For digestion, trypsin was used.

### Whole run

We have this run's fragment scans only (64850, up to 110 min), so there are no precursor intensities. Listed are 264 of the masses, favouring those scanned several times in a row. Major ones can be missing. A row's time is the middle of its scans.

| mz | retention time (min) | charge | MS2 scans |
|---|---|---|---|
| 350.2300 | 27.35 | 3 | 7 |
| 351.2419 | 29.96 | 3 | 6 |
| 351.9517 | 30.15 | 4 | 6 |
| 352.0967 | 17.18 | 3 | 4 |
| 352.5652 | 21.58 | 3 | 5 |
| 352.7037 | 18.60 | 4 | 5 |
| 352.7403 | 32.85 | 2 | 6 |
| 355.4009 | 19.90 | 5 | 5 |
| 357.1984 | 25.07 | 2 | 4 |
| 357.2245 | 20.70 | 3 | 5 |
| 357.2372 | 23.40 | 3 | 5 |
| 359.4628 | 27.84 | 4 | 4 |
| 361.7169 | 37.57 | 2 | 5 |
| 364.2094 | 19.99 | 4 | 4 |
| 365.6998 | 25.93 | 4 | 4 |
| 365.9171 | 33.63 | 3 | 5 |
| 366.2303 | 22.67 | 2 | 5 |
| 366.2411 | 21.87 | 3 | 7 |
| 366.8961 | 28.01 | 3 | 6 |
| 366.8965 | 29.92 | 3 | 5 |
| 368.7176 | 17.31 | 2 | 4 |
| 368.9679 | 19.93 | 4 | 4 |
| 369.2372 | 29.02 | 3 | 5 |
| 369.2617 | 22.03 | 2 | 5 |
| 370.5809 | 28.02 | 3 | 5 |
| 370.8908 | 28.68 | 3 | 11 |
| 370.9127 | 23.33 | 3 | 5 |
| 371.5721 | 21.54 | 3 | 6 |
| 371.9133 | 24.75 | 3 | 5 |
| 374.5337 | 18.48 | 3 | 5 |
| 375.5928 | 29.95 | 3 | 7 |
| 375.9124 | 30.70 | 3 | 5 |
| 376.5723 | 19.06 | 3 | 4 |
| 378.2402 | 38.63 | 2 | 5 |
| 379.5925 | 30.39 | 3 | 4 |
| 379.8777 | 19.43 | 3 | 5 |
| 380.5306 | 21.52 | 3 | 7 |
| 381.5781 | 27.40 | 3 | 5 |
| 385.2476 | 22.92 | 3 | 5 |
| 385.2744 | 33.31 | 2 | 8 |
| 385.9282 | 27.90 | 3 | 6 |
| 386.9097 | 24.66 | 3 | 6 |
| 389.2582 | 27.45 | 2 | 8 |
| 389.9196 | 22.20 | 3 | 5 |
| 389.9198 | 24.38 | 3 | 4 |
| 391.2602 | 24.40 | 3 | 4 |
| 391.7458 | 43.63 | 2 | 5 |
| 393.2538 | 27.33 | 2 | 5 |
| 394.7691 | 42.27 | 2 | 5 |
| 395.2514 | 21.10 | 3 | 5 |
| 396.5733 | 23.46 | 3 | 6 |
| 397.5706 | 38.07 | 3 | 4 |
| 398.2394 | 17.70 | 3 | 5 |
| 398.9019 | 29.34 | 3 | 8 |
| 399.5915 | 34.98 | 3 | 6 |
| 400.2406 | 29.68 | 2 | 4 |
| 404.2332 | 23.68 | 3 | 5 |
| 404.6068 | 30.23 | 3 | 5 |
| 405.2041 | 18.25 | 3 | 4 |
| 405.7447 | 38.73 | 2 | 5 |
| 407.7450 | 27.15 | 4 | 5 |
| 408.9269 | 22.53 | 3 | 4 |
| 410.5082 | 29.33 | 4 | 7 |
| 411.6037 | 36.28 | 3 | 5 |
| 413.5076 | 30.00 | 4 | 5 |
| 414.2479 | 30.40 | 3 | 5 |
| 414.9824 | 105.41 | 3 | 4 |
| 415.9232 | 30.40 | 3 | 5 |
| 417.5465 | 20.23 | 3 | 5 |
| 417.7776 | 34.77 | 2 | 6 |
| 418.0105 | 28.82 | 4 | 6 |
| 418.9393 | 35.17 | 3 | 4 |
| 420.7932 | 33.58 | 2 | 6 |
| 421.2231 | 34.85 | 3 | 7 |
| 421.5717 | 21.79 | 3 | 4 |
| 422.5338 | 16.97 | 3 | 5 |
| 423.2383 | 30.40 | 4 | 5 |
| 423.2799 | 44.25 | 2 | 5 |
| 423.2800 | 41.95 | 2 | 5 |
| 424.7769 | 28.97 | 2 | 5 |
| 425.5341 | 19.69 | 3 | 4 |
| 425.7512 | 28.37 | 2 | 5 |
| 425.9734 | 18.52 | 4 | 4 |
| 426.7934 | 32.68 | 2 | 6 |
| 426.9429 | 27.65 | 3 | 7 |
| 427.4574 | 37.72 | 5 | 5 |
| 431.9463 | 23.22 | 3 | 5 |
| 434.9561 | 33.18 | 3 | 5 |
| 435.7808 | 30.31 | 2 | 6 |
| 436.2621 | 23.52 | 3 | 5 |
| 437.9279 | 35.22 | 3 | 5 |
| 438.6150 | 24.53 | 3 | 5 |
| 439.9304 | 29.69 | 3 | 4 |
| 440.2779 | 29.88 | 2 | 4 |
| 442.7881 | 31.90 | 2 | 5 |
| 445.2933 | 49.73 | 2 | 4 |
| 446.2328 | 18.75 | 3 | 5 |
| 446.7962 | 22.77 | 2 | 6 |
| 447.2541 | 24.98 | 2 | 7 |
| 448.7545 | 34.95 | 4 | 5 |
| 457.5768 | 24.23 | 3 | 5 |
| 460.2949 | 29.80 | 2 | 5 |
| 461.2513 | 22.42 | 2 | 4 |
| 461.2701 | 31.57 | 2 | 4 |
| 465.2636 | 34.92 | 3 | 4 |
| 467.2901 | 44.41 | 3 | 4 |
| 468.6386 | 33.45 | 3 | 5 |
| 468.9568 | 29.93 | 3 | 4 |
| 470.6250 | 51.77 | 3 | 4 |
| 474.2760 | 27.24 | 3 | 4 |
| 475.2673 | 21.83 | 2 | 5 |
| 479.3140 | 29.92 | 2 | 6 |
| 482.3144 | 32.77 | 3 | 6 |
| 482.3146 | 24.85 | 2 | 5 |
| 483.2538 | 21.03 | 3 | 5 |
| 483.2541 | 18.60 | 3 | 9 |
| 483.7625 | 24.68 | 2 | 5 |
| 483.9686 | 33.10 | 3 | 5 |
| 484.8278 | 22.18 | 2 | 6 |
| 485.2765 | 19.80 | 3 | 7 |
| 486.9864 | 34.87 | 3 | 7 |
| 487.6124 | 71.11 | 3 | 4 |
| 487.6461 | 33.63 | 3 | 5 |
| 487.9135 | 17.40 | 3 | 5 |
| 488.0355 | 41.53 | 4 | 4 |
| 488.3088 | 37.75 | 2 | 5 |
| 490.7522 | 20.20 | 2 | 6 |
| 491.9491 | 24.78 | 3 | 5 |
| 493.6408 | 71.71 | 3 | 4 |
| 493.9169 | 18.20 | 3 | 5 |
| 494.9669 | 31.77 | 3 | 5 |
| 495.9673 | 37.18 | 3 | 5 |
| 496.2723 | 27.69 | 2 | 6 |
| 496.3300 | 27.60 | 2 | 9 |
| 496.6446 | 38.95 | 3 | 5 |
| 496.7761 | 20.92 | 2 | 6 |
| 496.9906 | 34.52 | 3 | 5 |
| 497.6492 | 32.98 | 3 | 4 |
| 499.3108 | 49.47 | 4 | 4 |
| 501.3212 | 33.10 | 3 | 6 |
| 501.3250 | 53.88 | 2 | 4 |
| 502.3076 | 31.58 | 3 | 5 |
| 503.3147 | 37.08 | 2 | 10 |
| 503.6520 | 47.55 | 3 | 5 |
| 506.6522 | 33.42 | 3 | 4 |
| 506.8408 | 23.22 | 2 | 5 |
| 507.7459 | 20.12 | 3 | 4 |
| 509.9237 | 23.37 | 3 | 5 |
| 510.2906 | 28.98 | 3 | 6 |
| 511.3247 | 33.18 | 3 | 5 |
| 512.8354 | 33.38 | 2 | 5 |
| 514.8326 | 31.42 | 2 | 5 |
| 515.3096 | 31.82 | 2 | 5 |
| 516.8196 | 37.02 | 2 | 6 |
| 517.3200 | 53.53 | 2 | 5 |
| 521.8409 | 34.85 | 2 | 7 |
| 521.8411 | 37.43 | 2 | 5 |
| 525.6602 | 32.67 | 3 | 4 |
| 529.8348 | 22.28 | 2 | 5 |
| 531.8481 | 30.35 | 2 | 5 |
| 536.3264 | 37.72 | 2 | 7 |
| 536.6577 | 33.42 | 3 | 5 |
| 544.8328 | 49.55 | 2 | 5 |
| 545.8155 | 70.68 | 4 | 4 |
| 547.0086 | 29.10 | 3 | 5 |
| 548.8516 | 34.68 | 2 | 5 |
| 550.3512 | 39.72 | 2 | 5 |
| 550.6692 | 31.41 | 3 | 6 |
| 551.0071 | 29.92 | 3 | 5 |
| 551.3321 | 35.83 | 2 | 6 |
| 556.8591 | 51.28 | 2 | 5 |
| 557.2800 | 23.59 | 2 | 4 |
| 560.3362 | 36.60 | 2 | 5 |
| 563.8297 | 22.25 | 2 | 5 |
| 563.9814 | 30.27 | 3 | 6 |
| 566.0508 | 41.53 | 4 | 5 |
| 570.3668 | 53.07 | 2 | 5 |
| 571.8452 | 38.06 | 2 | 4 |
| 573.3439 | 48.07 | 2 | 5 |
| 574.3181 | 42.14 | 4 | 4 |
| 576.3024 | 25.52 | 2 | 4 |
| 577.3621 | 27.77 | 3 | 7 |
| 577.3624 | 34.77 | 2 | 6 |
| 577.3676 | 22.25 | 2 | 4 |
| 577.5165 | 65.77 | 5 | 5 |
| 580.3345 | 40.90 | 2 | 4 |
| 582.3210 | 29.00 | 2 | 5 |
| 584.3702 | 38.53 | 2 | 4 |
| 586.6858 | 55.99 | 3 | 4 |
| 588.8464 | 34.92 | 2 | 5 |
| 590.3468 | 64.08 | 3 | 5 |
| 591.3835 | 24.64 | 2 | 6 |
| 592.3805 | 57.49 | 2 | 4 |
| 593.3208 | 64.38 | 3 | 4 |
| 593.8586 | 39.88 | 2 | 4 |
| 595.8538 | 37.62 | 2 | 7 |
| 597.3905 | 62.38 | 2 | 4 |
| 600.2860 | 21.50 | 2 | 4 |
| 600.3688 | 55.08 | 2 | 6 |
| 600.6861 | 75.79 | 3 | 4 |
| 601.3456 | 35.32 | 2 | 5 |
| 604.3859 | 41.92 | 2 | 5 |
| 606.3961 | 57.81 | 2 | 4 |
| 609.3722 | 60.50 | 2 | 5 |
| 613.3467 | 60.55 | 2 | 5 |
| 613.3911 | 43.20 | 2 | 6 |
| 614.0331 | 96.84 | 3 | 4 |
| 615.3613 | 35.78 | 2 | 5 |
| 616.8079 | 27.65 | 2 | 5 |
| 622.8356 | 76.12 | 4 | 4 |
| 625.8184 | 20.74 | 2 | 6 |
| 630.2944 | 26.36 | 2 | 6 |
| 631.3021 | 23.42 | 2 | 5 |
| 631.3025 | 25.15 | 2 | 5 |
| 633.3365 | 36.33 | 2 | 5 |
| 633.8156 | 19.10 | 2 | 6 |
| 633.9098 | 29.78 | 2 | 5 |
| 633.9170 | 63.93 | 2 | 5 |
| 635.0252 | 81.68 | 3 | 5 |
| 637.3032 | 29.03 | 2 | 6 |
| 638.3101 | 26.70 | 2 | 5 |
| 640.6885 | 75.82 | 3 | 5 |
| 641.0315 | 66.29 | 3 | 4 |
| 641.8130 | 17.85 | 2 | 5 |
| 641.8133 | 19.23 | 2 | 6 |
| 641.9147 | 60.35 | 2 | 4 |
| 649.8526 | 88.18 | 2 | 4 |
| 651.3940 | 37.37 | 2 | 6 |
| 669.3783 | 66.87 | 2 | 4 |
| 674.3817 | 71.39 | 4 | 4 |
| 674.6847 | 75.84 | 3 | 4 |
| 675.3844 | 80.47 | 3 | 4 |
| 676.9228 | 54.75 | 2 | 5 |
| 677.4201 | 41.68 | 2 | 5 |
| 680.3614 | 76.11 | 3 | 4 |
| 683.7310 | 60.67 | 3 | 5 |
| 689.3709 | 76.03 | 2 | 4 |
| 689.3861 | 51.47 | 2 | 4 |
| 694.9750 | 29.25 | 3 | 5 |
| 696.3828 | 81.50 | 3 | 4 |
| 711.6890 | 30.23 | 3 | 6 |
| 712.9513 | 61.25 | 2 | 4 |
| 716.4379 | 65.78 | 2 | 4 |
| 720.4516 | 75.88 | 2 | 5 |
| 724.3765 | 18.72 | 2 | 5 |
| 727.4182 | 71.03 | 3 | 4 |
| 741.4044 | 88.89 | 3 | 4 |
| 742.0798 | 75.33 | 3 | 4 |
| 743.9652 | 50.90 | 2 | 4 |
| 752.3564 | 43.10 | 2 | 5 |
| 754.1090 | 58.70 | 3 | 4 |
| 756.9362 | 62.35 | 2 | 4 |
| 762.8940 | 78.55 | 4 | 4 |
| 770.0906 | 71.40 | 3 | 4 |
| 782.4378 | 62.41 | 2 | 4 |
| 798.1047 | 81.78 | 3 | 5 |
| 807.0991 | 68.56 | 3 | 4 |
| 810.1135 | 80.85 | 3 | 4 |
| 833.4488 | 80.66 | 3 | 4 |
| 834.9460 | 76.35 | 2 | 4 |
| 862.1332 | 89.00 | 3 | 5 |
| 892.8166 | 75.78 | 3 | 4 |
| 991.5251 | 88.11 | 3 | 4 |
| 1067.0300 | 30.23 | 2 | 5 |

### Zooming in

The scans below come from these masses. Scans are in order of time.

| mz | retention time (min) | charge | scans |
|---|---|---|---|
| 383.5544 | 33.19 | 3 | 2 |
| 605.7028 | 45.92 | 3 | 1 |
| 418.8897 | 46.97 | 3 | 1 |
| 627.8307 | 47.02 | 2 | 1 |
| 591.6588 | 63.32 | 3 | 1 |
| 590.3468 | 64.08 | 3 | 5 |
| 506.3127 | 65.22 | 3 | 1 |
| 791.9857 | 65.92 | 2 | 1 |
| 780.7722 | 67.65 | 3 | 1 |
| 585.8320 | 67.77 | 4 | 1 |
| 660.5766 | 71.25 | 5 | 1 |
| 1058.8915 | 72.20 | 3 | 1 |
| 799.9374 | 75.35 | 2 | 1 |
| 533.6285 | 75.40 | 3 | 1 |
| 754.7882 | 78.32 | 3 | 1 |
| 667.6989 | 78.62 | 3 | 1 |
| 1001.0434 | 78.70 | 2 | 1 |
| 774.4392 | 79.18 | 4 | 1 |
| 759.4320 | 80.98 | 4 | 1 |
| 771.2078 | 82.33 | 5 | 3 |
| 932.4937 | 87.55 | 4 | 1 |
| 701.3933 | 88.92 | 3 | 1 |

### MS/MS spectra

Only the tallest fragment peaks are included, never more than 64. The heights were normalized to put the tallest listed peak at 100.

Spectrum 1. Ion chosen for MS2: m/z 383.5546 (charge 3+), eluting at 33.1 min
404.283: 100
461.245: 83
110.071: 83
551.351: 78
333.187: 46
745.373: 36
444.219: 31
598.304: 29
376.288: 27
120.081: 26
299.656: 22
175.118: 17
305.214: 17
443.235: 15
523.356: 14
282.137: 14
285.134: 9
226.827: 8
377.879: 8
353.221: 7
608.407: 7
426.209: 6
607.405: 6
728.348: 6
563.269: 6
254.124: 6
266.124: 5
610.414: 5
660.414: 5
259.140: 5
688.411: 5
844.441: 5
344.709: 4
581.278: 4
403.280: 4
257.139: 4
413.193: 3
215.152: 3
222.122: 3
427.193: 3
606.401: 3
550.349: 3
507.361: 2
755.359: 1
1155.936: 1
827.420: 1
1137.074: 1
Assignments: 175.118 -> y1 +R, 333.187 -> y3 +GT, 461.245 -> y4 +Q, 598.304 -> y5 +H, 299.656 -> y5^2+, 745.373 -> y6 +F, 404.283 -> b1 +(tmtpro)-V, 551.351 -> b2 +F, 688.411 -> b3 +H, 344.709 -> b3^2+, 259.140 -> y2-NH3, 443.235 -> y4-H2O, 444.219 -> y4-NH3, 222.122 -> y4-H2O^2+, 581.278 -> y5-NH3, 728.348 -> y6-NH3, 376.288 -> a1, 523.356 -> a2, 660.414 -> a3, 377.879 -> parent-NH3^3+, 257.139 -> FH-CO internal, 266.124 -> HQ internal, 285.134 -> FH internal, 413.193 -> FHQ internal, 110.071 -> immonium H, 120.081 -> immonium F, 305.214 -> tag ion
Match: (tmtpro)-VFHQGTR [firm, 99%]

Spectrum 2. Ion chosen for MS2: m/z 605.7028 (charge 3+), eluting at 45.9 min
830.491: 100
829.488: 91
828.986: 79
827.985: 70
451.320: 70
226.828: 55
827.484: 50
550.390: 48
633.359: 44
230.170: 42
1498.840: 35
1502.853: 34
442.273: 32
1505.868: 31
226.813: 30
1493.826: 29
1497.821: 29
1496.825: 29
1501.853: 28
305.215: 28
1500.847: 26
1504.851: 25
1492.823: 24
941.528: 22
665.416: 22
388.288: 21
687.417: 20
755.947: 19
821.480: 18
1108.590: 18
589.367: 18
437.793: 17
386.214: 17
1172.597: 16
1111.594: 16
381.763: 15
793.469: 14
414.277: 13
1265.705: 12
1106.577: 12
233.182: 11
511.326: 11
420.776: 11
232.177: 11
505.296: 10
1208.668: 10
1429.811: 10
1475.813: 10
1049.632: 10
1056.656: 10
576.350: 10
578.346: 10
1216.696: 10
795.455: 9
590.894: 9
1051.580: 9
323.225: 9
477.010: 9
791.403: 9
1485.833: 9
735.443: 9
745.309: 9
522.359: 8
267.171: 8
Assignments: 451.320 -> y1 +K(tmtpro), 550.390 -> y2 +V, 665.416 -> y3 +D, 941.528 -> y5 +FE, 687.417 -> y6^2+ +K(tmtpro), 442.273 -> b1 +(tmtpro)-H, 437.793 -> b2^2+ +K(tmtpro), 511.326 -> b3^2+ +F, 1265.705 -> b5 +ED, 633.359 -> b5^2+, 414.277 -> a1, 305.215 -> tag ion
Match: (tmtpro)-HK(tmtpro)FEDVK(tmtpro) [firm, 99%]

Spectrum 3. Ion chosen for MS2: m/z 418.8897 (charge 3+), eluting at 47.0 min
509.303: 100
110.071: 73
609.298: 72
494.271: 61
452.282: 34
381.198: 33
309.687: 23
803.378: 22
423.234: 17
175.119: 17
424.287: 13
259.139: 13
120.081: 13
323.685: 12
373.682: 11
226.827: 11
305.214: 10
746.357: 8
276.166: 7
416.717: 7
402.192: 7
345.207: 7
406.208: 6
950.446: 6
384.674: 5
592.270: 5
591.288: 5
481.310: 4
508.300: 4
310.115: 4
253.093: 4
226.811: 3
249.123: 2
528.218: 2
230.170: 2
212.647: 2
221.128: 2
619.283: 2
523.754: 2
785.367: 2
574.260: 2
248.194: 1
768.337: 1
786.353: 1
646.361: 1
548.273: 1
Assignments: 175.119 -> y1 +R, 276.166 -> y2 +T, 423.234 -> y3 +F, 494.271 -> y4 +A, 609.298 -> y5 +D, 746.357 -> y6 +H, 373.682 -> y6^2+, 803.378 -> y7 +G, 402.192 -> y7^2+, 452.282 -> b1 +(tmtpro)-F, 509.303 -> b2 +G, 646.361 -> b3 +H, 323.685 -> b3^2+, 381.198 -> b4^2+ +D, 416.717 -> b5^2+ +A, 259.139 -> y2-NH3, 406.208 -> y3-NH3, 591.288 -> y5-H2O, 592.270 -> y5-NH3, 785.367 -> y7-H2O, 786.353 -> y7-NH3, 424.287 -> a1, 481.310 -> a2, 221.128 -> FT-CO internal, 249.123 -> FT internal, 253.093 -> HD internal, 310.115 -> GHD internal, 110.071 -> immonium H, 120.081 -> immonium F, 305.214 -> tag ion
Match: (tmtpro)-FGHDAFTR [firm, 99%]

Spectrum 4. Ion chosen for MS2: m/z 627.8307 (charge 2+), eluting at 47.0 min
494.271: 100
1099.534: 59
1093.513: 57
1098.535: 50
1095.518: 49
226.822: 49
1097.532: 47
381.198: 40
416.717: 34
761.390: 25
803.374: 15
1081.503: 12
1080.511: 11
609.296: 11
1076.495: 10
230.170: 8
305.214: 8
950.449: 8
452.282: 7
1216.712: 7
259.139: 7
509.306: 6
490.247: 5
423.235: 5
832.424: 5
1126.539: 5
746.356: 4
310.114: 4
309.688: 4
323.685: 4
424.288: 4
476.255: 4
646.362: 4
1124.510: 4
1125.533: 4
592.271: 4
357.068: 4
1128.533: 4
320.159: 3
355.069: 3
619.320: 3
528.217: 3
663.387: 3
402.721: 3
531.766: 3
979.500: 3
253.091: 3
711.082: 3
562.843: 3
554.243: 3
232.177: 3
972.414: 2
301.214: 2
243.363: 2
The same neutral mass as scan 3, in a different charge state and at about the same time. Recurring here: scan 3's b3, b4^2+, b5^2+, y3, y4, y5, y6 and y7.
Assignments: 423.235 -> y3 +FTR, 494.271 -> y4 +A, 609.296 -> y5 +D, 746.356 -> y6 +H, 803.374 -> y7 +G, 452.282 -> b1 +(tmtpro)-F, 509.306 -> b2 +G, 646.362 -> b3 +H, 761.390 -> b4 +D, 381.198 -> b4^2+, 832.424 -> b5 +A, 416.717 -> b5^2+, 979.500 -> b6 +F, 490.247 -> b6^2+, 259.139 -> y2-NH3, 592.271 -> y5-NH3, 531.766 -> b7-H2O^2+, 424.288 -> a1, 619.320 -> parent-NH3^2+, 310.114 -> GHD internal, 320.159 -> AFT internal, 305.214 -> tag ion
Match: (tmtpro)-FGHDAFTR [firm, 99%]

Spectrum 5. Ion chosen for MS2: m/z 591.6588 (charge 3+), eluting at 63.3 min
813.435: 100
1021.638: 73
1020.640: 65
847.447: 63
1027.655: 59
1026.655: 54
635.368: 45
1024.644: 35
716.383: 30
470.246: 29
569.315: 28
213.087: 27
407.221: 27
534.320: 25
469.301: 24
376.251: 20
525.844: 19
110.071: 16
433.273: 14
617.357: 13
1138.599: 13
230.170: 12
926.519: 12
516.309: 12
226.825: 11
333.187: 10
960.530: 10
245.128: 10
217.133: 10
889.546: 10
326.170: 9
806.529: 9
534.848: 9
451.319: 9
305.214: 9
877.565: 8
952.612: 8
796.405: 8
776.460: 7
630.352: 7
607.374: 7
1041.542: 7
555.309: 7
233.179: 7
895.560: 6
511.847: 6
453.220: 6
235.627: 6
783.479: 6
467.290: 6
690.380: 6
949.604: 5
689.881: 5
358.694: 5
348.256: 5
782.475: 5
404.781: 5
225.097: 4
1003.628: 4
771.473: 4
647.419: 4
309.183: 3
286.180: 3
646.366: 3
Assignments: 333.187 -> y3 +SAR, 470.246 -> y4 +H, 235.627 -> y4^2+, 569.315 -> y5 +V, 716.383 -> y6 +F, 358.694 -> y6^2+, 813.435 -> y7 +P, 407.221 -> y7^2+, 926.519 -> y8 +L, 1041.542 -> y9 +D, 1138.599 -> y10 +P, 376.251 -> b1 +(tmtpro)-A, 433.273 -> b2 +G, 534.320 -> b3 +T, 635.368 -> b4 +T, 847.447 -> b6 +PD, 960.530 -> b7 +L, 453.220 -> y4-NH3, 796.405 -> y7-NH3, 516.309 -> b3-H2O, 617.357 -> b4-H2O, 348.256 -> a1, 607.374 -> a4, 213.087 -> PD internal, 217.133 -> PF-CO internal, 225.097 -> HS internal, 245.128 -> PF internal, 326.170 -> PDL internal, 110.071 -> immonium H, 305.214 -> tag ion
Match: (tmtpro)-AGTTPDLPFVHSAR [firm, 99%]

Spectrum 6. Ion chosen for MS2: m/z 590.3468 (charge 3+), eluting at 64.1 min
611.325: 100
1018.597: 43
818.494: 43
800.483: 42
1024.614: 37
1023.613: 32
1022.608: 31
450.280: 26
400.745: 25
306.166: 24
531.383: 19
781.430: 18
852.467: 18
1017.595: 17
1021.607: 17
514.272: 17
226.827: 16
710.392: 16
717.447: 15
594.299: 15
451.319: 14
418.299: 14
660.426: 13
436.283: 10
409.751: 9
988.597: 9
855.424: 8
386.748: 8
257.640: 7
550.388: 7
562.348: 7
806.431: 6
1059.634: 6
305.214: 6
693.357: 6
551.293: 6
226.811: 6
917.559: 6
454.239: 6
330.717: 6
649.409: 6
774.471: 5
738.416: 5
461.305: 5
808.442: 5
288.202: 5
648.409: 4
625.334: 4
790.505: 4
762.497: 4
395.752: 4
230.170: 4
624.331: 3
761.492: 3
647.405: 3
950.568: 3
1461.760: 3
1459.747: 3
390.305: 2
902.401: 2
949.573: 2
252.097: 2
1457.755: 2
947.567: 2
Assignments: 514.272 -> y5, 257.640 -> y5^2+, 611.325 -> y6 +P, 306.166 -> y6^2+, 710.392 -> y7 +V, 781.430 -> y8 +A, 852.467 -> y9 +A, 418.299 -> b1 +(tmtpro)-L, 531.383 -> b2 +I, 660.426 -> b3 +E, 717.447 -> b4 +G, 818.494 -> b5 +T, 917.559 -> b6 +V, 988.597 -> b7 +A, 1059.634 -> b8 +A, 594.299 -> y6-NH3, 800.483 -> b5-H2O, 390.305 -> a1, 305.214 -> tag ion
Match: (tmtpro)-LIEGTVAAVPPQGGR [firm, 99%]

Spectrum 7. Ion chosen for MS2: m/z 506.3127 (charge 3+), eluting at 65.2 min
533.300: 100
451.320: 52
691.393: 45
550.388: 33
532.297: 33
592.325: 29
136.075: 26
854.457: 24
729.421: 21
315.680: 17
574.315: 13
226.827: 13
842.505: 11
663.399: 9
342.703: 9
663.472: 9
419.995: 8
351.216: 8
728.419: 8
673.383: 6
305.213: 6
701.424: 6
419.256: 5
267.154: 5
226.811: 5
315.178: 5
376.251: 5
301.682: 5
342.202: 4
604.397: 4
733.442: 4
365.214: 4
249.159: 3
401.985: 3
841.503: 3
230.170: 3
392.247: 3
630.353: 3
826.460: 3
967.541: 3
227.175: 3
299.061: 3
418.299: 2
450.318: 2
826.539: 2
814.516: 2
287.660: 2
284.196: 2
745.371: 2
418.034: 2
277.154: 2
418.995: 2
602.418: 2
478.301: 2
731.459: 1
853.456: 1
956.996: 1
Assignments: 451.320 -> y1 +K(tmtpro), 550.388 -> y2 +V, 663.472 -> y3 +L, 826.539 -> y4 +Y, 376.251 -> b1 +(tmtpro)-A, 592.325 -> b3 +ES, 691.393 -> b4 +V, 854.457 -> b5 +Y, 967.541 -> b6 +L, 574.315 -> b3-H2O, 673.383 -> b4-H2O, 663.399 -> a4, 826.460 -> a5, 249.159 -> YL-CO internal, 277.154 -> YL internal, 136.075 -> immonium Y, 305.213 -> tag ion
Match: (tmtpro)-AESVYLVK(tmtpro) [firm, 99%]

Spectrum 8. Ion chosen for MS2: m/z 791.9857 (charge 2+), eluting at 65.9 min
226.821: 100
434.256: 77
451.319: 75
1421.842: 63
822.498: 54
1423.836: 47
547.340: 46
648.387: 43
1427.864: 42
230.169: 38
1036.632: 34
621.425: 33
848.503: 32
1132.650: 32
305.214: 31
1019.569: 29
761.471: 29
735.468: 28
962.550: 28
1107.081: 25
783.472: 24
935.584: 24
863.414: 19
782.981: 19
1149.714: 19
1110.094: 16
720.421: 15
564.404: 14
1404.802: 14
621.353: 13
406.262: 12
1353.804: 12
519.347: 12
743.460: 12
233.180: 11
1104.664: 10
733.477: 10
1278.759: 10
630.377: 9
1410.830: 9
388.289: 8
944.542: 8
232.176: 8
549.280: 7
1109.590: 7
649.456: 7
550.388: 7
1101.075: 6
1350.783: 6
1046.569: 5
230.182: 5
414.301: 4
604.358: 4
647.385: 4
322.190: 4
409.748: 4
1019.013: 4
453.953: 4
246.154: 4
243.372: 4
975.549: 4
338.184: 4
Assignments: 451.319 -> y1 +K(tmtpro), 564.404 -> y2 +L, 621.425 -> y3 +G, 735.468 -> y4 +N, 822.498 -> y5 +S, 935.584 -> y6 +L, 1036.632 -> y7 +T, 1149.714 -> y8 +I, 434.256 -> b1 +(tmtpro)-E, 547.340 -> b2 +I, 648.387 -> b3 +T, 761.471 -> b4 +L, 848.503 -> b5 +S, 962.550 -> b6 +N, 1019.569 -> b7 +G, 1132.650 -> b8 +L, 630.377 -> b3-H2O, 743.460 -> b4-H2O, 944.542 -> b6-H2O, 406.262 -> a1, 519.347 -> a2, 733.477 -> a4, 1104.664 -> a8, 782.981 -> parent-H2O^2+, 783.472 -> parent-NH3^2+, 305.214 -> tag ion
Match: (tmtpro)-EITLSNGLK(tmtpro) [firm, 99%]

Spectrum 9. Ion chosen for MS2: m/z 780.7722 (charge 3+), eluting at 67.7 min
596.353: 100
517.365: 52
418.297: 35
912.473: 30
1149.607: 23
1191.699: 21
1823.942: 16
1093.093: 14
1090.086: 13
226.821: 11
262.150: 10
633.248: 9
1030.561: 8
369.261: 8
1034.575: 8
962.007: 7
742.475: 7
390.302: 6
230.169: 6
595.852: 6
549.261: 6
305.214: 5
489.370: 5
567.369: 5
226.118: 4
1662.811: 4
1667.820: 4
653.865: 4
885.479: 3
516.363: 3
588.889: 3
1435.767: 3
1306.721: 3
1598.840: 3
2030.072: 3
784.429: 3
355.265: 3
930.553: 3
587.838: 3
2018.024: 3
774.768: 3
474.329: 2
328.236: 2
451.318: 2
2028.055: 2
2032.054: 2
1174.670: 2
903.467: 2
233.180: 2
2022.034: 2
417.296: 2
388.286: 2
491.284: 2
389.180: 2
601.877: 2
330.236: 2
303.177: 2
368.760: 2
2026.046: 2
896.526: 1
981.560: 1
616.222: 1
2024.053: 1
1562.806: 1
Assignments: 262.150 -> y2 +SR, 549.261 -> y5 +GTE, 981.560 -> y6 +K(tmtpro), 491.284 -> y6^2+, 1191.699 -> y8 +PL, 596.353 -> y8^2+, 1306.721 -> y9 +D, 653.865 -> y9^2+, 1435.767 -> y10 +E, 1598.840 -> y11 +Y, 1823.942 -> y13 +PQ, 912.473 -> y13^2+, 962.007 -> y14^2+ +V, 418.297 -> b1 +(tmtpro)-L, 517.365 -> b2 +V, 742.475 -> b4 +PQ, 1034.575 -> b6 +YE, 1149.607 -> b7 +D, 896.526 -> b10^2+ +PLK(tmtpro), 1174.670 -> y8-NH3, 587.838 -> y8-NH3^2+, 903.467 -> y13-H2O^2+, 390.302 -> a1, 489.370 -> a2, 774.768 -> parent-H2O^3+, 226.118 -> PQ internal, 389.180 -> PQY internal, 633.248 -> PQYED internal, 930.553 -> PLK(tmtpro)GTE internal, 305.214 -> tag ion
Match: (tmtpro)-LVPQYEDPLK(tmtpro)GTESR [firm, 99%]

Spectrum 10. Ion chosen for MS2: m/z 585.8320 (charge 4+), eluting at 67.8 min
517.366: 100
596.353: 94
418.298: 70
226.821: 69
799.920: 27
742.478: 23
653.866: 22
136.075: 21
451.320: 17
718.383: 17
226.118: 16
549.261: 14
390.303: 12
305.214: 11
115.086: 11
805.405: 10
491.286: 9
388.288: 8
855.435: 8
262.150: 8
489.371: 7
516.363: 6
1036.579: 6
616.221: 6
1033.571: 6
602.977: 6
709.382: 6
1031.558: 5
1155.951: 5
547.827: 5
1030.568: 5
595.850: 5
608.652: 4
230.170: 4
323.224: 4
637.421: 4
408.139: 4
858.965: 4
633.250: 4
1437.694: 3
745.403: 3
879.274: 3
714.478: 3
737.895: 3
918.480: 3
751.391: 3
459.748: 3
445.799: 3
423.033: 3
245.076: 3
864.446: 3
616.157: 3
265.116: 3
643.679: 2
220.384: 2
Same neutral mass as scan 9, at another charge and at about the same time. Shared peaks include scan 9's b1, b2, b4, y2, y5, y6^2+, y8^2+ and y9^2+.
Assignments: 262.150 -> y2 +SR, 549.261 -> y5 +GTE, 491.286 -> y6^2+ +K(tmtpro), 547.827 -> y7^2+ +L, 596.353 -> y8^2+ +P, 653.866 -> y9^2+ +D, 718.383 -> y10^2+ +E, 799.920 -> y11^2+ +Y, 608.652 -> y13^3+ +PQ, 418.298 -> b1 +(tmtpro)-L, 517.366 -> b2 +V, 742.478 -> b4 +PQ, 709.382 -> y10-H2O^2+, 855.435 -> y12-NH3^2+, 390.303 -> a1, 489.371 -> a2, 714.478 -> a4, 226.118 -> PQ internal, 245.076 -> ED internal, 408.139 -> YED internal, 633.250 -> PQYED internal, 136.075 -> immonium Y, 305.214 -> tag ion
Match: (tmtpro)-LVPQYEDPLK(tmtpro)GTESR [firm, 99%]

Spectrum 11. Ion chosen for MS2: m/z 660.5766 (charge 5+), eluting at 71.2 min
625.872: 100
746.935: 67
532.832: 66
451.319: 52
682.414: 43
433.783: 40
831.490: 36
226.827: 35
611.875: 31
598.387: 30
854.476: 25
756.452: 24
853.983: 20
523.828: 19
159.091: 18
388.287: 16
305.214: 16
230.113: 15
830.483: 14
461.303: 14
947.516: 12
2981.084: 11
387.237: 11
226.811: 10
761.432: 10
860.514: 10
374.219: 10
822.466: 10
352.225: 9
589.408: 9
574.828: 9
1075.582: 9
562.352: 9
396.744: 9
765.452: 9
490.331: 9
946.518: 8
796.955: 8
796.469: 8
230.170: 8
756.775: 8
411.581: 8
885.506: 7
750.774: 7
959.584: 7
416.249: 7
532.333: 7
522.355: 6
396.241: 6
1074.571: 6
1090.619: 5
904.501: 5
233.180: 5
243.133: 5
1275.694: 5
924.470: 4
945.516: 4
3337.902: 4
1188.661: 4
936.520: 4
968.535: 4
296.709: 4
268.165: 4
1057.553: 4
Assignments: 451.319 -> y1 +K(tmtpro), 598.387 -> y2 +F, 756.452 -> y4 +GT, 885.506 -> y5 +E, 761.432 -> y8^2+ +GK(tmtpro)M(ox), 796.955 -> y9^2+ +A, 433.783 -> b2^2+ +(tmtpro)-EK(tmtpro), 532.832 -> b4^2+ +PT, 625.872 -> b5^2+ +W, 682.414 -> b6^2+ +L, 746.935 -> b7^2+ +E, 796.469 -> b8^2+ +V, 853.983 -> b9^2+ +D, 968.535 -> y6-CH4SO, 523.828 -> b4-H2O^2+, 243.133 -> LE internal, 490.331 -> GK(tmtpro) internal, 159.091 -> immonium W, 305.214 -> tag ion
Match: (tmtpro)-EK(tmtpro)PTWLEVDAGK(tmtpro)M(ox)EGTFK(tmtpro) [firm, 99%]

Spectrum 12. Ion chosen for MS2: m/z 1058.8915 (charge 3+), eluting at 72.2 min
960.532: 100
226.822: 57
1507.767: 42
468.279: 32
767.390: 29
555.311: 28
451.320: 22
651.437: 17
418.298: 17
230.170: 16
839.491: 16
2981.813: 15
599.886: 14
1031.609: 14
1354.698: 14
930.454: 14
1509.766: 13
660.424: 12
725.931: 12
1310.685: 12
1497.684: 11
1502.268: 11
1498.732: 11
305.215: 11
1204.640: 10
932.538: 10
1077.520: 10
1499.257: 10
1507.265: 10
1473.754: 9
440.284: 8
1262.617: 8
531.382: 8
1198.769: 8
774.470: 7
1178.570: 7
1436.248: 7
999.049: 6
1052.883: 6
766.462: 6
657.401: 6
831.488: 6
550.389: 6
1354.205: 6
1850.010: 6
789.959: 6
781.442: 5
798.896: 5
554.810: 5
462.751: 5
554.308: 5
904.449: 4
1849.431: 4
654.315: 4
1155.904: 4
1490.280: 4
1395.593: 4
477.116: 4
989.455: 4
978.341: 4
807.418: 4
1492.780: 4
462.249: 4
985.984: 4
Assignments: 451.320 -> y1 +K(tmtpro), 550.389 -> y2 +V, 651.437 -> y3 +T, 766.462 -> y4 +D, 1198.769 -> y5 +K(tmtpro), 599.886 -> y5^2+, 657.401 -> y6^2+ +D, 725.931 -> y7^2+ +H, 789.959 -> y8^2+ +Q, 839.491 -> y9^2+ +V, 1850.010 -> y11 +GD, 999.049 -> y12^2+ +F, 1204.640 -> y15^2+ +YFT, 1310.685 -> y17^2+ +PD, 1354.205 -> y18^2+ +S, 468.279 -> b1 +(tmtpro)-Y, 555.311 -> b2 +S, 767.390 -> b4 +PD, 930.454 -> b5 +Y, 1077.520 -> b6 +F, 1178.570 -> b7 +T, 1497.684 -> b10 +FGD, 1262.617 -> b16^2+, 781.442 -> y8-NH3^2+, 440.284 -> a1, 1052.883 -> parent-H2O^3+, 305.215 -> tag ion, 1354.698 -> y18^2+ 13C
Match: (tmtpro)-YSPDYFTFGDVQHDK(tmtpro)DTVK(tmtpro) [firm, 99%]

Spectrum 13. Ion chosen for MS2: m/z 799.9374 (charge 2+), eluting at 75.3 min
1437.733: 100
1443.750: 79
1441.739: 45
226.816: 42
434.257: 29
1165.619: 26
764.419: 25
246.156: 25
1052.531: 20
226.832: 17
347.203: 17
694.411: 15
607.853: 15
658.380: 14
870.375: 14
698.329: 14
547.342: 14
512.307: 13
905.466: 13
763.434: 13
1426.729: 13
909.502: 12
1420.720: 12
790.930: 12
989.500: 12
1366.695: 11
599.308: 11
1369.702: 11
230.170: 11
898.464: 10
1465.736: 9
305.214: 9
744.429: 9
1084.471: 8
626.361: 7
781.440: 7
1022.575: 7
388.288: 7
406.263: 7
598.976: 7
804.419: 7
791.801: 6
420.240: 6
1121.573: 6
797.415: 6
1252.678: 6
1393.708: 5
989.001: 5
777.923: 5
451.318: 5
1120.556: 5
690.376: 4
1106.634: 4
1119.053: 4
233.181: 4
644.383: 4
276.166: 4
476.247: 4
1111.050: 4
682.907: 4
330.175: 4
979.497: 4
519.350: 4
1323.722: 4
Assignments: 276.166 -> y2 +TR, 347.203 -> y3 +A, 476.247 -> y4 +E, 690.376 -> y6 +LT, 905.466 -> y8 +SQ, 1052.531 -> y9 +F, 1165.619 -> y10 +I, 434.257 -> b1 +(tmtpro)-E, 547.342 -> b2 +I, 694.411 -> b3 +F, 781.440 -> b4 +S, 909.502 -> b5 +Q, 1022.575 -> b6 +L, 1252.678 -> b8 +TE, 1323.722 -> b9 +A, 330.175 -> y3-NH3, 763.434 -> b4-H2O, 406.263 -> a1, 519.350 -> a2, 790.930 -> parent-H2O^2+, 305.214 -> tag ion
Match: (tmtpro)-EIFSQLTEATR [firm, 99%]

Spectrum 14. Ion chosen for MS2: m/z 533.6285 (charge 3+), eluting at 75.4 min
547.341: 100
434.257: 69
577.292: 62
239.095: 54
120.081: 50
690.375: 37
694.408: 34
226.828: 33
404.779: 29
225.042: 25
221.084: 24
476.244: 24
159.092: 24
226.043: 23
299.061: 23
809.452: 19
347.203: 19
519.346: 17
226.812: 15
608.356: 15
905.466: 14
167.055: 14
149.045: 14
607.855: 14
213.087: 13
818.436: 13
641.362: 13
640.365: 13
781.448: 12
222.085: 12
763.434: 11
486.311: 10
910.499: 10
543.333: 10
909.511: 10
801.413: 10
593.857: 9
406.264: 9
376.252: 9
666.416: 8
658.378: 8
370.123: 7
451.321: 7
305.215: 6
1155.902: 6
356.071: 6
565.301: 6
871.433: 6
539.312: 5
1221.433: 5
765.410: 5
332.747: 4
Same neutral mass as scan 13, at another charge and at about the same time. Shared peaks include scan 13's b1, b2, b3, b4, y3, y4, y6 and y8.
Assignments: 347.203 -> y3 +ATR, 476.244 -> y4 +E, 577.292 -> y5 +T, 690.375 -> y6 +L, 818.436 -> y7 +Q, 905.466 -> y8 +S, 434.257 -> b1 +(tmtpro)-E, 547.341 -> b2 +I, 694.408 -> b3 +F, 781.448 -> b4 +S, 801.413 -> y7-NH3, 763.434 -> b4-H2O, 406.264 -> a1, 519.346 -> a2, 666.416 -> a3, 120.081 -> immonium F, 305.215 -> tag ion
Match: (tmtpro)-EIFSQLTEATR [firm, 99%]

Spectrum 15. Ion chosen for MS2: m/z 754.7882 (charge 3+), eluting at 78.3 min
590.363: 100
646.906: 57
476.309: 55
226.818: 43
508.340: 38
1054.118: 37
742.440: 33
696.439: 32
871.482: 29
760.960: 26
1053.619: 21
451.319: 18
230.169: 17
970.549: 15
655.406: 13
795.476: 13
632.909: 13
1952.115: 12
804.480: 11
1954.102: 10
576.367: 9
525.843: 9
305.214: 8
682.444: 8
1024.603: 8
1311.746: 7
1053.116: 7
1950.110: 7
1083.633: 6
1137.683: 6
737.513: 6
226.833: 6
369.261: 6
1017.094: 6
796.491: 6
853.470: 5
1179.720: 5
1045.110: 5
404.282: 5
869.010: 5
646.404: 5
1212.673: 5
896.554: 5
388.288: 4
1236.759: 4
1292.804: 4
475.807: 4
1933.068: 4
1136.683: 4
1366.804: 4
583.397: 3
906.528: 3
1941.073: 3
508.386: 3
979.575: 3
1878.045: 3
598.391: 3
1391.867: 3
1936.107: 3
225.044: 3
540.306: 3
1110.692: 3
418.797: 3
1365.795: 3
Assignments: 451.319 -> y1 +K(tmtpro), 508.340 -> y2 +G, 655.406 -> y3 +F, 742.440 -> y4 +S, 871.482 -> y5 +E, 970.549 -> y6 +V, 1083.633 -> y7 +I, 1212.673 -> y8 +E, 1311.746 -> y9 +V, 737.513 -> b1 +(tmtpro)-K(tmtpro), 369.261 -> b1^2+, 418.797 -> b2^2+ +V, 476.309 -> b3^2+ +D, 525.843 -> b4^2+ +V, 1179.720 -> b5 +E, 590.363 -> b5^2+, 1292.804 -> b6 +I, 646.906 -> b6^2+, 1391.867 -> b7 +V, 696.439 -> b7^2+, 760.960 -> b8^2+ +E, 804.480 -> b9^2+ +S, 906.528 -> b11^2+ +FG, 853.470 -> y5-H2O, 795.476 -> b9-H2O^2+, 869.010 -> b10-H2O^2+, 305.214 -> tag ion
Match: (tmtpro)-K(tmtpro)VDVEIVESFGK(tmtpro) [firm, 99%]

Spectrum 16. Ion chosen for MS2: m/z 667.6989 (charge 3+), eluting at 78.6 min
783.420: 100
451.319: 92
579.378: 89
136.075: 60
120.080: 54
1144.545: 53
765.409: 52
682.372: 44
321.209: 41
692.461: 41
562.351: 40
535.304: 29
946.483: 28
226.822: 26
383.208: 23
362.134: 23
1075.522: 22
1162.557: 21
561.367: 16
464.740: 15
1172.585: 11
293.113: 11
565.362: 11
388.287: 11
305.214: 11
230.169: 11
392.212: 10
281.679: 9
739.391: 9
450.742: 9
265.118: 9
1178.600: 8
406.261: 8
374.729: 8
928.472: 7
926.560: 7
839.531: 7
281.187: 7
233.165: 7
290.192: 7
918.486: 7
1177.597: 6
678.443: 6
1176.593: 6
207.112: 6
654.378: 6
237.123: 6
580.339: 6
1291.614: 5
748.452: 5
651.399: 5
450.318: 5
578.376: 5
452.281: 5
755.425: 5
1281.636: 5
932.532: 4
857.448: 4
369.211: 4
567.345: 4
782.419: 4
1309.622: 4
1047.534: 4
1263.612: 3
Assignments: 451.319 -> y1 +K(tmtpro), 579.378 -> y2 +Q, 290.192 -> y2^2+, 692.461 -> y3 +I, 839.531 -> y4 +F, 926.560 -> y5 +S, 406.261 -> b1 +(tmtpro)-T, 535.304 -> b2 +E, 682.372 -> b3 +F, 783.420 -> b4 +T, 946.483 -> b5 +Y, 1075.522 -> b6 +E, 1162.557 -> b7 +S, 1309.622 -> b8 +F, 561.367 -> y2-H2O, 562.351 -> y2-NH3, 281.679 -> y2-NH3^2+, 765.409 -> b4-H2O, 928.472 -> b5-H2O, 1144.545 -> b7-H2O, 1291.614 -> b8-H2O, 654.378 -> a3, 755.425 -> a4, 918.486 -> a5, 1047.534 -> a6, 1281.636 -> a8, 237.123 -> TY-CO internal, 265.118 -> TY internal, 293.113 -> YE internal, 120.080 -> immonium F, 136.075 -> immonium Y, 305.214 -> tag ion
Match: (tmtpro)-TEFTYESFIQK(tmtpro) [firm, 99%]

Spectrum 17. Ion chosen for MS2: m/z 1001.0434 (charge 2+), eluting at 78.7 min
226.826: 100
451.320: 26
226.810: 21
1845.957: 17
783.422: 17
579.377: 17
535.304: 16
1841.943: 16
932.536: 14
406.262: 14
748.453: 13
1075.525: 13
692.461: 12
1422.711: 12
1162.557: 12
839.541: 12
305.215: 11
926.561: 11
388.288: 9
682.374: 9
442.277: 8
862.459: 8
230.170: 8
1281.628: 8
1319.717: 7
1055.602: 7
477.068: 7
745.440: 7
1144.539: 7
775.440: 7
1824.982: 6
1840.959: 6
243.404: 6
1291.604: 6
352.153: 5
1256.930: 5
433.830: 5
Same neutral mass as scan 16, at another charge and at about the same time. Recurring here: scan 16's b3, b4, b6, b7, y1, y2, y3 and y5.
Assignments: 451.320 -> y1 +K(tmtpro), 579.377 -> y2 +Q, 692.461 -> y3 +I, 926.561 -> y5 +SF, 1055.602 -> y6 +E, 1319.717 -> y8 +TY, 406.262 -> b1 +(tmtpro)-T, 535.304 -> b2 +E, 682.374 -> b3 +F, 783.422 -> b4 +T, 1075.525 -> b6 +YE, 1162.557 -> b7 +S, 1422.711 -> b9 +FI, 1144.539 -> b7-H2O, 1291.604 -> b8-H2O, 305.215 -> tag ion
Match: (tmtpro)-TEFTYESFIQK(tmtpro) [firm, 99%]

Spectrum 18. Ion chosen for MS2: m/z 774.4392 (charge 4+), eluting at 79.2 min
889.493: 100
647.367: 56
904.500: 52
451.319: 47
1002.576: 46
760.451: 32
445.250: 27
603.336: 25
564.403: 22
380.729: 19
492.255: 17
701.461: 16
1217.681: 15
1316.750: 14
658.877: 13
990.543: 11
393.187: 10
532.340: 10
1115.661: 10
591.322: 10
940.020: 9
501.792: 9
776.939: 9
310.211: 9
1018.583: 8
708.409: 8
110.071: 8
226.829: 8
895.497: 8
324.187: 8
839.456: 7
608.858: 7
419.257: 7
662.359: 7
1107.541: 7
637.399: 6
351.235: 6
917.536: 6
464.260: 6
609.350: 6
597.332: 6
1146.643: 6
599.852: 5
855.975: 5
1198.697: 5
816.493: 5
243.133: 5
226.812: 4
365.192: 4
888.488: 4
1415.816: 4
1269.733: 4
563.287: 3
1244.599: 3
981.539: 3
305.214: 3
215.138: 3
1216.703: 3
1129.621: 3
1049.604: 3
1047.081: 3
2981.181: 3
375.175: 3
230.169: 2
Assignments: 451.319 -> y1 +K(tmtpro), 564.403 -> y2 +I, 701.461 -> y3 +H, 351.235 -> y3^2+, 816.493 -> y4 +D, 917.536 -> y5 +T, 1018.583 -> y6 +T, 1146.643 -> y7 +Q, 1217.681 -> y8 +A, 1316.750 -> y9 +V, 658.877 -> y9^2+, 1415.816 -> y10 +V, 708.409 -> y10^2+, 776.939 -> y11^2+ +H, 855.975 -> y13^2+ +GT, 904.500 -> y14^2+ +P, 603.336 -> y14^3+, 940.020 -> y15^2+ +A, 990.543 -> y16^2+ +T, 1047.081 -> y17^2+ +I, 419.257 -> b1 +(tmtpro)-N, 532.340 -> b2 +I, 647.367 -> b3 +D, 760.451 -> b4 +I, 889.493 -> b5 +E, 1002.576 -> b6 +L, 1115.661 -> b7 +I, 1216.703 -> b8 +T, 1129.621 -> y7-NH3, 895.497 -> y14-H2O^2+, 981.539 -> y16-H2O^2+, 1198.697 -> b8-H2O, 1269.733 -> b9-H2O, 215.138 -> IT internal, 243.133 -> IE internal, 393.187 -> PGTH internal, 492.255 -> PGTHV internal, 591.322 -> PGTHVV internal, 110.071 -> immonium H, 305.214 -> tag ion
Match: (tmtpro)-NIDIELITAPGTHVVAQTTDHIK(tmtpro) [firm, 99%]

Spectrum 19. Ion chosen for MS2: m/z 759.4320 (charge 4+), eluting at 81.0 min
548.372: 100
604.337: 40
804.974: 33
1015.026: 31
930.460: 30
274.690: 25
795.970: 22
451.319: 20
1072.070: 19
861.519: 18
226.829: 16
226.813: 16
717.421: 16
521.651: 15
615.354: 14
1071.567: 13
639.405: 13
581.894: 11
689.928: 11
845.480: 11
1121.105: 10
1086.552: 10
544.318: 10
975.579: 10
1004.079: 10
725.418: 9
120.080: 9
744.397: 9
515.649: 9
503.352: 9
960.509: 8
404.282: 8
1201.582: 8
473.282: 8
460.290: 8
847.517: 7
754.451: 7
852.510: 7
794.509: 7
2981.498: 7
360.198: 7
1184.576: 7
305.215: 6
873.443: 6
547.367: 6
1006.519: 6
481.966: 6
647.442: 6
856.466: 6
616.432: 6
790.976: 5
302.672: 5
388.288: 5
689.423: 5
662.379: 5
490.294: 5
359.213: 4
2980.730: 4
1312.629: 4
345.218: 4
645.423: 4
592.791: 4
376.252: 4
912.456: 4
Assignments: 451.319 -> y1 +K(tmtpro), 548.372 -> y2 +P, 274.690 -> y2^2+, 647.442 -> y3 +V, 794.509 -> y4 +F, 376.252 -> b1 +(tmtpro)-A, 490.294 -> b2 +N, 604.337 -> b3 +N, 717.421 -> b4 +I, 845.480 -> b5 +Q, 960.509 -> b6 +N(deam), 725.418 -> b8^2+ +GK(tmtpro), 856.466 -> b10^2+ +FD, 1015.026 -> b13^2+ +TTD, 1071.567 -> b14^2+ +L, 1121.105 -> b15^2+ +V, 1006.519 -> b13-NH3^2+, 689.423 -> a4, 120.080 -> immonium F, 305.215 -> tag ion, 1072.070 -> b14^2+ 13C
Match: (tmtpro)-ANNIQN(deam)GK(tmtpro)FDTTDLVFVPK(tmtpro) [firm, 99%]

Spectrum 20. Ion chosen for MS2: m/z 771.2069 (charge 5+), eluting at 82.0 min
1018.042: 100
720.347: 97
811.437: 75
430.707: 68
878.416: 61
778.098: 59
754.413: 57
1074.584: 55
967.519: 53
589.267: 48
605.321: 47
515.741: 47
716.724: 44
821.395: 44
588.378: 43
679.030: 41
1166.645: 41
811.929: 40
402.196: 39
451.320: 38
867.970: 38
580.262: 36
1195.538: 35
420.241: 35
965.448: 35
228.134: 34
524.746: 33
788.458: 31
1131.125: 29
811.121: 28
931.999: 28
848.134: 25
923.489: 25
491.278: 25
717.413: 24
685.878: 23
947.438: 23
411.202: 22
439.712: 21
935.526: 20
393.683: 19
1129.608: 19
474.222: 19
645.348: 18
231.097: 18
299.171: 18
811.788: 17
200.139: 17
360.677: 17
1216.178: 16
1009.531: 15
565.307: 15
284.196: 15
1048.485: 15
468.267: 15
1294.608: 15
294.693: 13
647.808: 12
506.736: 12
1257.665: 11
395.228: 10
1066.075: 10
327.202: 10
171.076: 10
Assignments: no ion series assigned
Match: unidentified

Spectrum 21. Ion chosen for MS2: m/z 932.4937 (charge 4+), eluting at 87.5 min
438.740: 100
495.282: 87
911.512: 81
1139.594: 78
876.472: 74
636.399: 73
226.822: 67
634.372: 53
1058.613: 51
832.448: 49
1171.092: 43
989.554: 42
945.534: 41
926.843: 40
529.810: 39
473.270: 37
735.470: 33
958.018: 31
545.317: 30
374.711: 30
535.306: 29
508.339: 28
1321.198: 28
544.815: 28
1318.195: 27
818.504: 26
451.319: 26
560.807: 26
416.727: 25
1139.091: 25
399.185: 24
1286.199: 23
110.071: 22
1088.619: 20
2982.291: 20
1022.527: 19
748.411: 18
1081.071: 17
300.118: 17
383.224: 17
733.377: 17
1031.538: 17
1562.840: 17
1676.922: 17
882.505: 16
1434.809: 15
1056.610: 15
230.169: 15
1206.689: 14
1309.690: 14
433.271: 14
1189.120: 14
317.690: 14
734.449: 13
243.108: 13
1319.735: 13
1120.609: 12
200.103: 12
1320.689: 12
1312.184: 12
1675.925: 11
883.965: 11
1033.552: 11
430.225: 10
Assignments: 451.319 -> y1 +K(tmtpro), 734.449 -> y3 +PW, 1171.092 -> y18^2+, 535.306 -> b2 +(tmtpro)-ET, 634.372 -> b3 +V, 748.411 -> b4 +N, 876.472 -> b5 +Q, 989.554 -> b6 +L, 1088.619 -> b7 +V, 1139.091 -> y18-CH4SO^2+
Match: (tmtpro)-ETVNQLVAQVPDSVIESETFAM(ox)AGRPWK(tmtpro) [good, 90%]
Another precursor seems to contribute: (tmtpro)-QEGNVILFIDELHTM(ox)VGAGK(tmtpro), charge 3, m/z 932.52; its peaks: 508.339 -> y2, 636.399 -> y4, 733.377 -> b4, 735.470 -> y5, 832.448 -> b5, 882.505 -> y6, 945.534 -> b6, 1058.613 -> b7, 1120.609 -> y8, 1562.840 -> b11, 1675.925 -> b12

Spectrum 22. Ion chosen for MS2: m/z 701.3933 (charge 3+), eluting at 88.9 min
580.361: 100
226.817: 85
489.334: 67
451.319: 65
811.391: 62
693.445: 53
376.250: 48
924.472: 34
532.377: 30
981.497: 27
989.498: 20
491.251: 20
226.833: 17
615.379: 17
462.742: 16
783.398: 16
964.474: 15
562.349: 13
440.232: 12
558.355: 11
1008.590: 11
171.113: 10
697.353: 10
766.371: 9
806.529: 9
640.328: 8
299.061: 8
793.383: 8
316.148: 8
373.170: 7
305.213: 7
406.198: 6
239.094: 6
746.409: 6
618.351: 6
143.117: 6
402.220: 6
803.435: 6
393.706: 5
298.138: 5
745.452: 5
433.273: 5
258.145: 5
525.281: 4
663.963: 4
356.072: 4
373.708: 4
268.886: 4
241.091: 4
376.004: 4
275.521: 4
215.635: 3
Assignments: 451.319 -> y1 +K(tmtpro), 580.361 -> y2 +E, 693.445 -> y3 +L, 806.529 -> y4 +L, 1008.590 -> y6 +SD, 376.250 -> b1 +(tmtpro)-A, 489.334 -> b2 +L, 640.328 -> b3 +C(triox), 697.353 -> b4 +G, 811.391 -> b5 +N, 924.472 -> b6 +L, 981.497 -> b7 +G, 562.349 -> y2-H2O, 793.383 -> b5-H2O, 964.474 -> b7-NH3, 783.398 -> a5, 143.117 -> LG-CO internal, 171.113 -> LG internal, 258.145 -> GIS internal, 298.138 -> ISD-H2O internal, 316.148 -> ISD internal, 373.170 -> GISD internal, 305.213 -> tag ion
Match: (tmtpro)-ALC(triox)GNLGISDLLEK(tmtpro) [good, 90%]

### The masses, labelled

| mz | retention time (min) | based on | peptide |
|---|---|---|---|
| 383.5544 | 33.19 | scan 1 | (tmtpro)-VFHQGTR |
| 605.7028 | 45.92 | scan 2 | (tmtpro)-HK(tmtpro)FEDVK(tmtpro) |
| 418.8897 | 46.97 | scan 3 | (tmtpro)-FGHDAFTR |
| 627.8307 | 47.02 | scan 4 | (tmtpro)-FGHDAFTR |
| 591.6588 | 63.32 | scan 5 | (tmtpro)-AGTTPDLPFVHSAR |
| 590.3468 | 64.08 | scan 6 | (tmtpro)-LIEGTVAAVPPQGGR |
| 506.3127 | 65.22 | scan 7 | (tmtpro)-AESVYLVK(tmtpro) |
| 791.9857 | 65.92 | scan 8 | (tmtpro)-EITLSNGLK(tmtpro) |
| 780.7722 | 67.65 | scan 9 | (tmtpro)-LVPQYEDPLK(tmtpro)GTESR |
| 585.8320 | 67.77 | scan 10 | (tmtpro)-LVPQYEDPLK(tmtpro)GTESR |
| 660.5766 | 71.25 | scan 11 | (tmtpro)-EK(tmtpro)PTWLEVDAGK(tmtpro)M(ox)EGTFK(tmtpro) |
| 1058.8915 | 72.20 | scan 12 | (tmtpro)-YSPDYFTFGDVQHDK(tmtpro)DTVK(tmtpro) |
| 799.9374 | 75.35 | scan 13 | (tmtpro)-EIFSQLTEATR |
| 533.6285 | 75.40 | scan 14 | (tmtpro)-EIFSQLTEATR |
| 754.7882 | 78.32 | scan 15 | (tmtpro)-K(tmtpro)VDVEIVESFGK(tmtpro) |
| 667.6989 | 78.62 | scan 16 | (tmtpro)-TEFTYESFIQK(tmtpro) |
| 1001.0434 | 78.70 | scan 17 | (tmtpro)-TEFTYESFIQK(tmtpro) |
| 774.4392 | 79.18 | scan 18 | (tmtpro)-NIDIELITAPGTHVVAQTTDHIK(tmtpro) |
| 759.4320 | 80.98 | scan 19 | (tmtpro)-ANNIQN(deam)GK(tmtpro)FDTTDLVFVPK(tmtpro) |
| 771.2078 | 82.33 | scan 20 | no label |
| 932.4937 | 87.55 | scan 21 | (tmtpro)-ETVNQLVAQVPDSVIESETFAM(ox)AGRPWK(tmtpro) |
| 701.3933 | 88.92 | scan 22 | (tmtpro)-ALC(triox)GNLGISDLLEK(tmtpro) |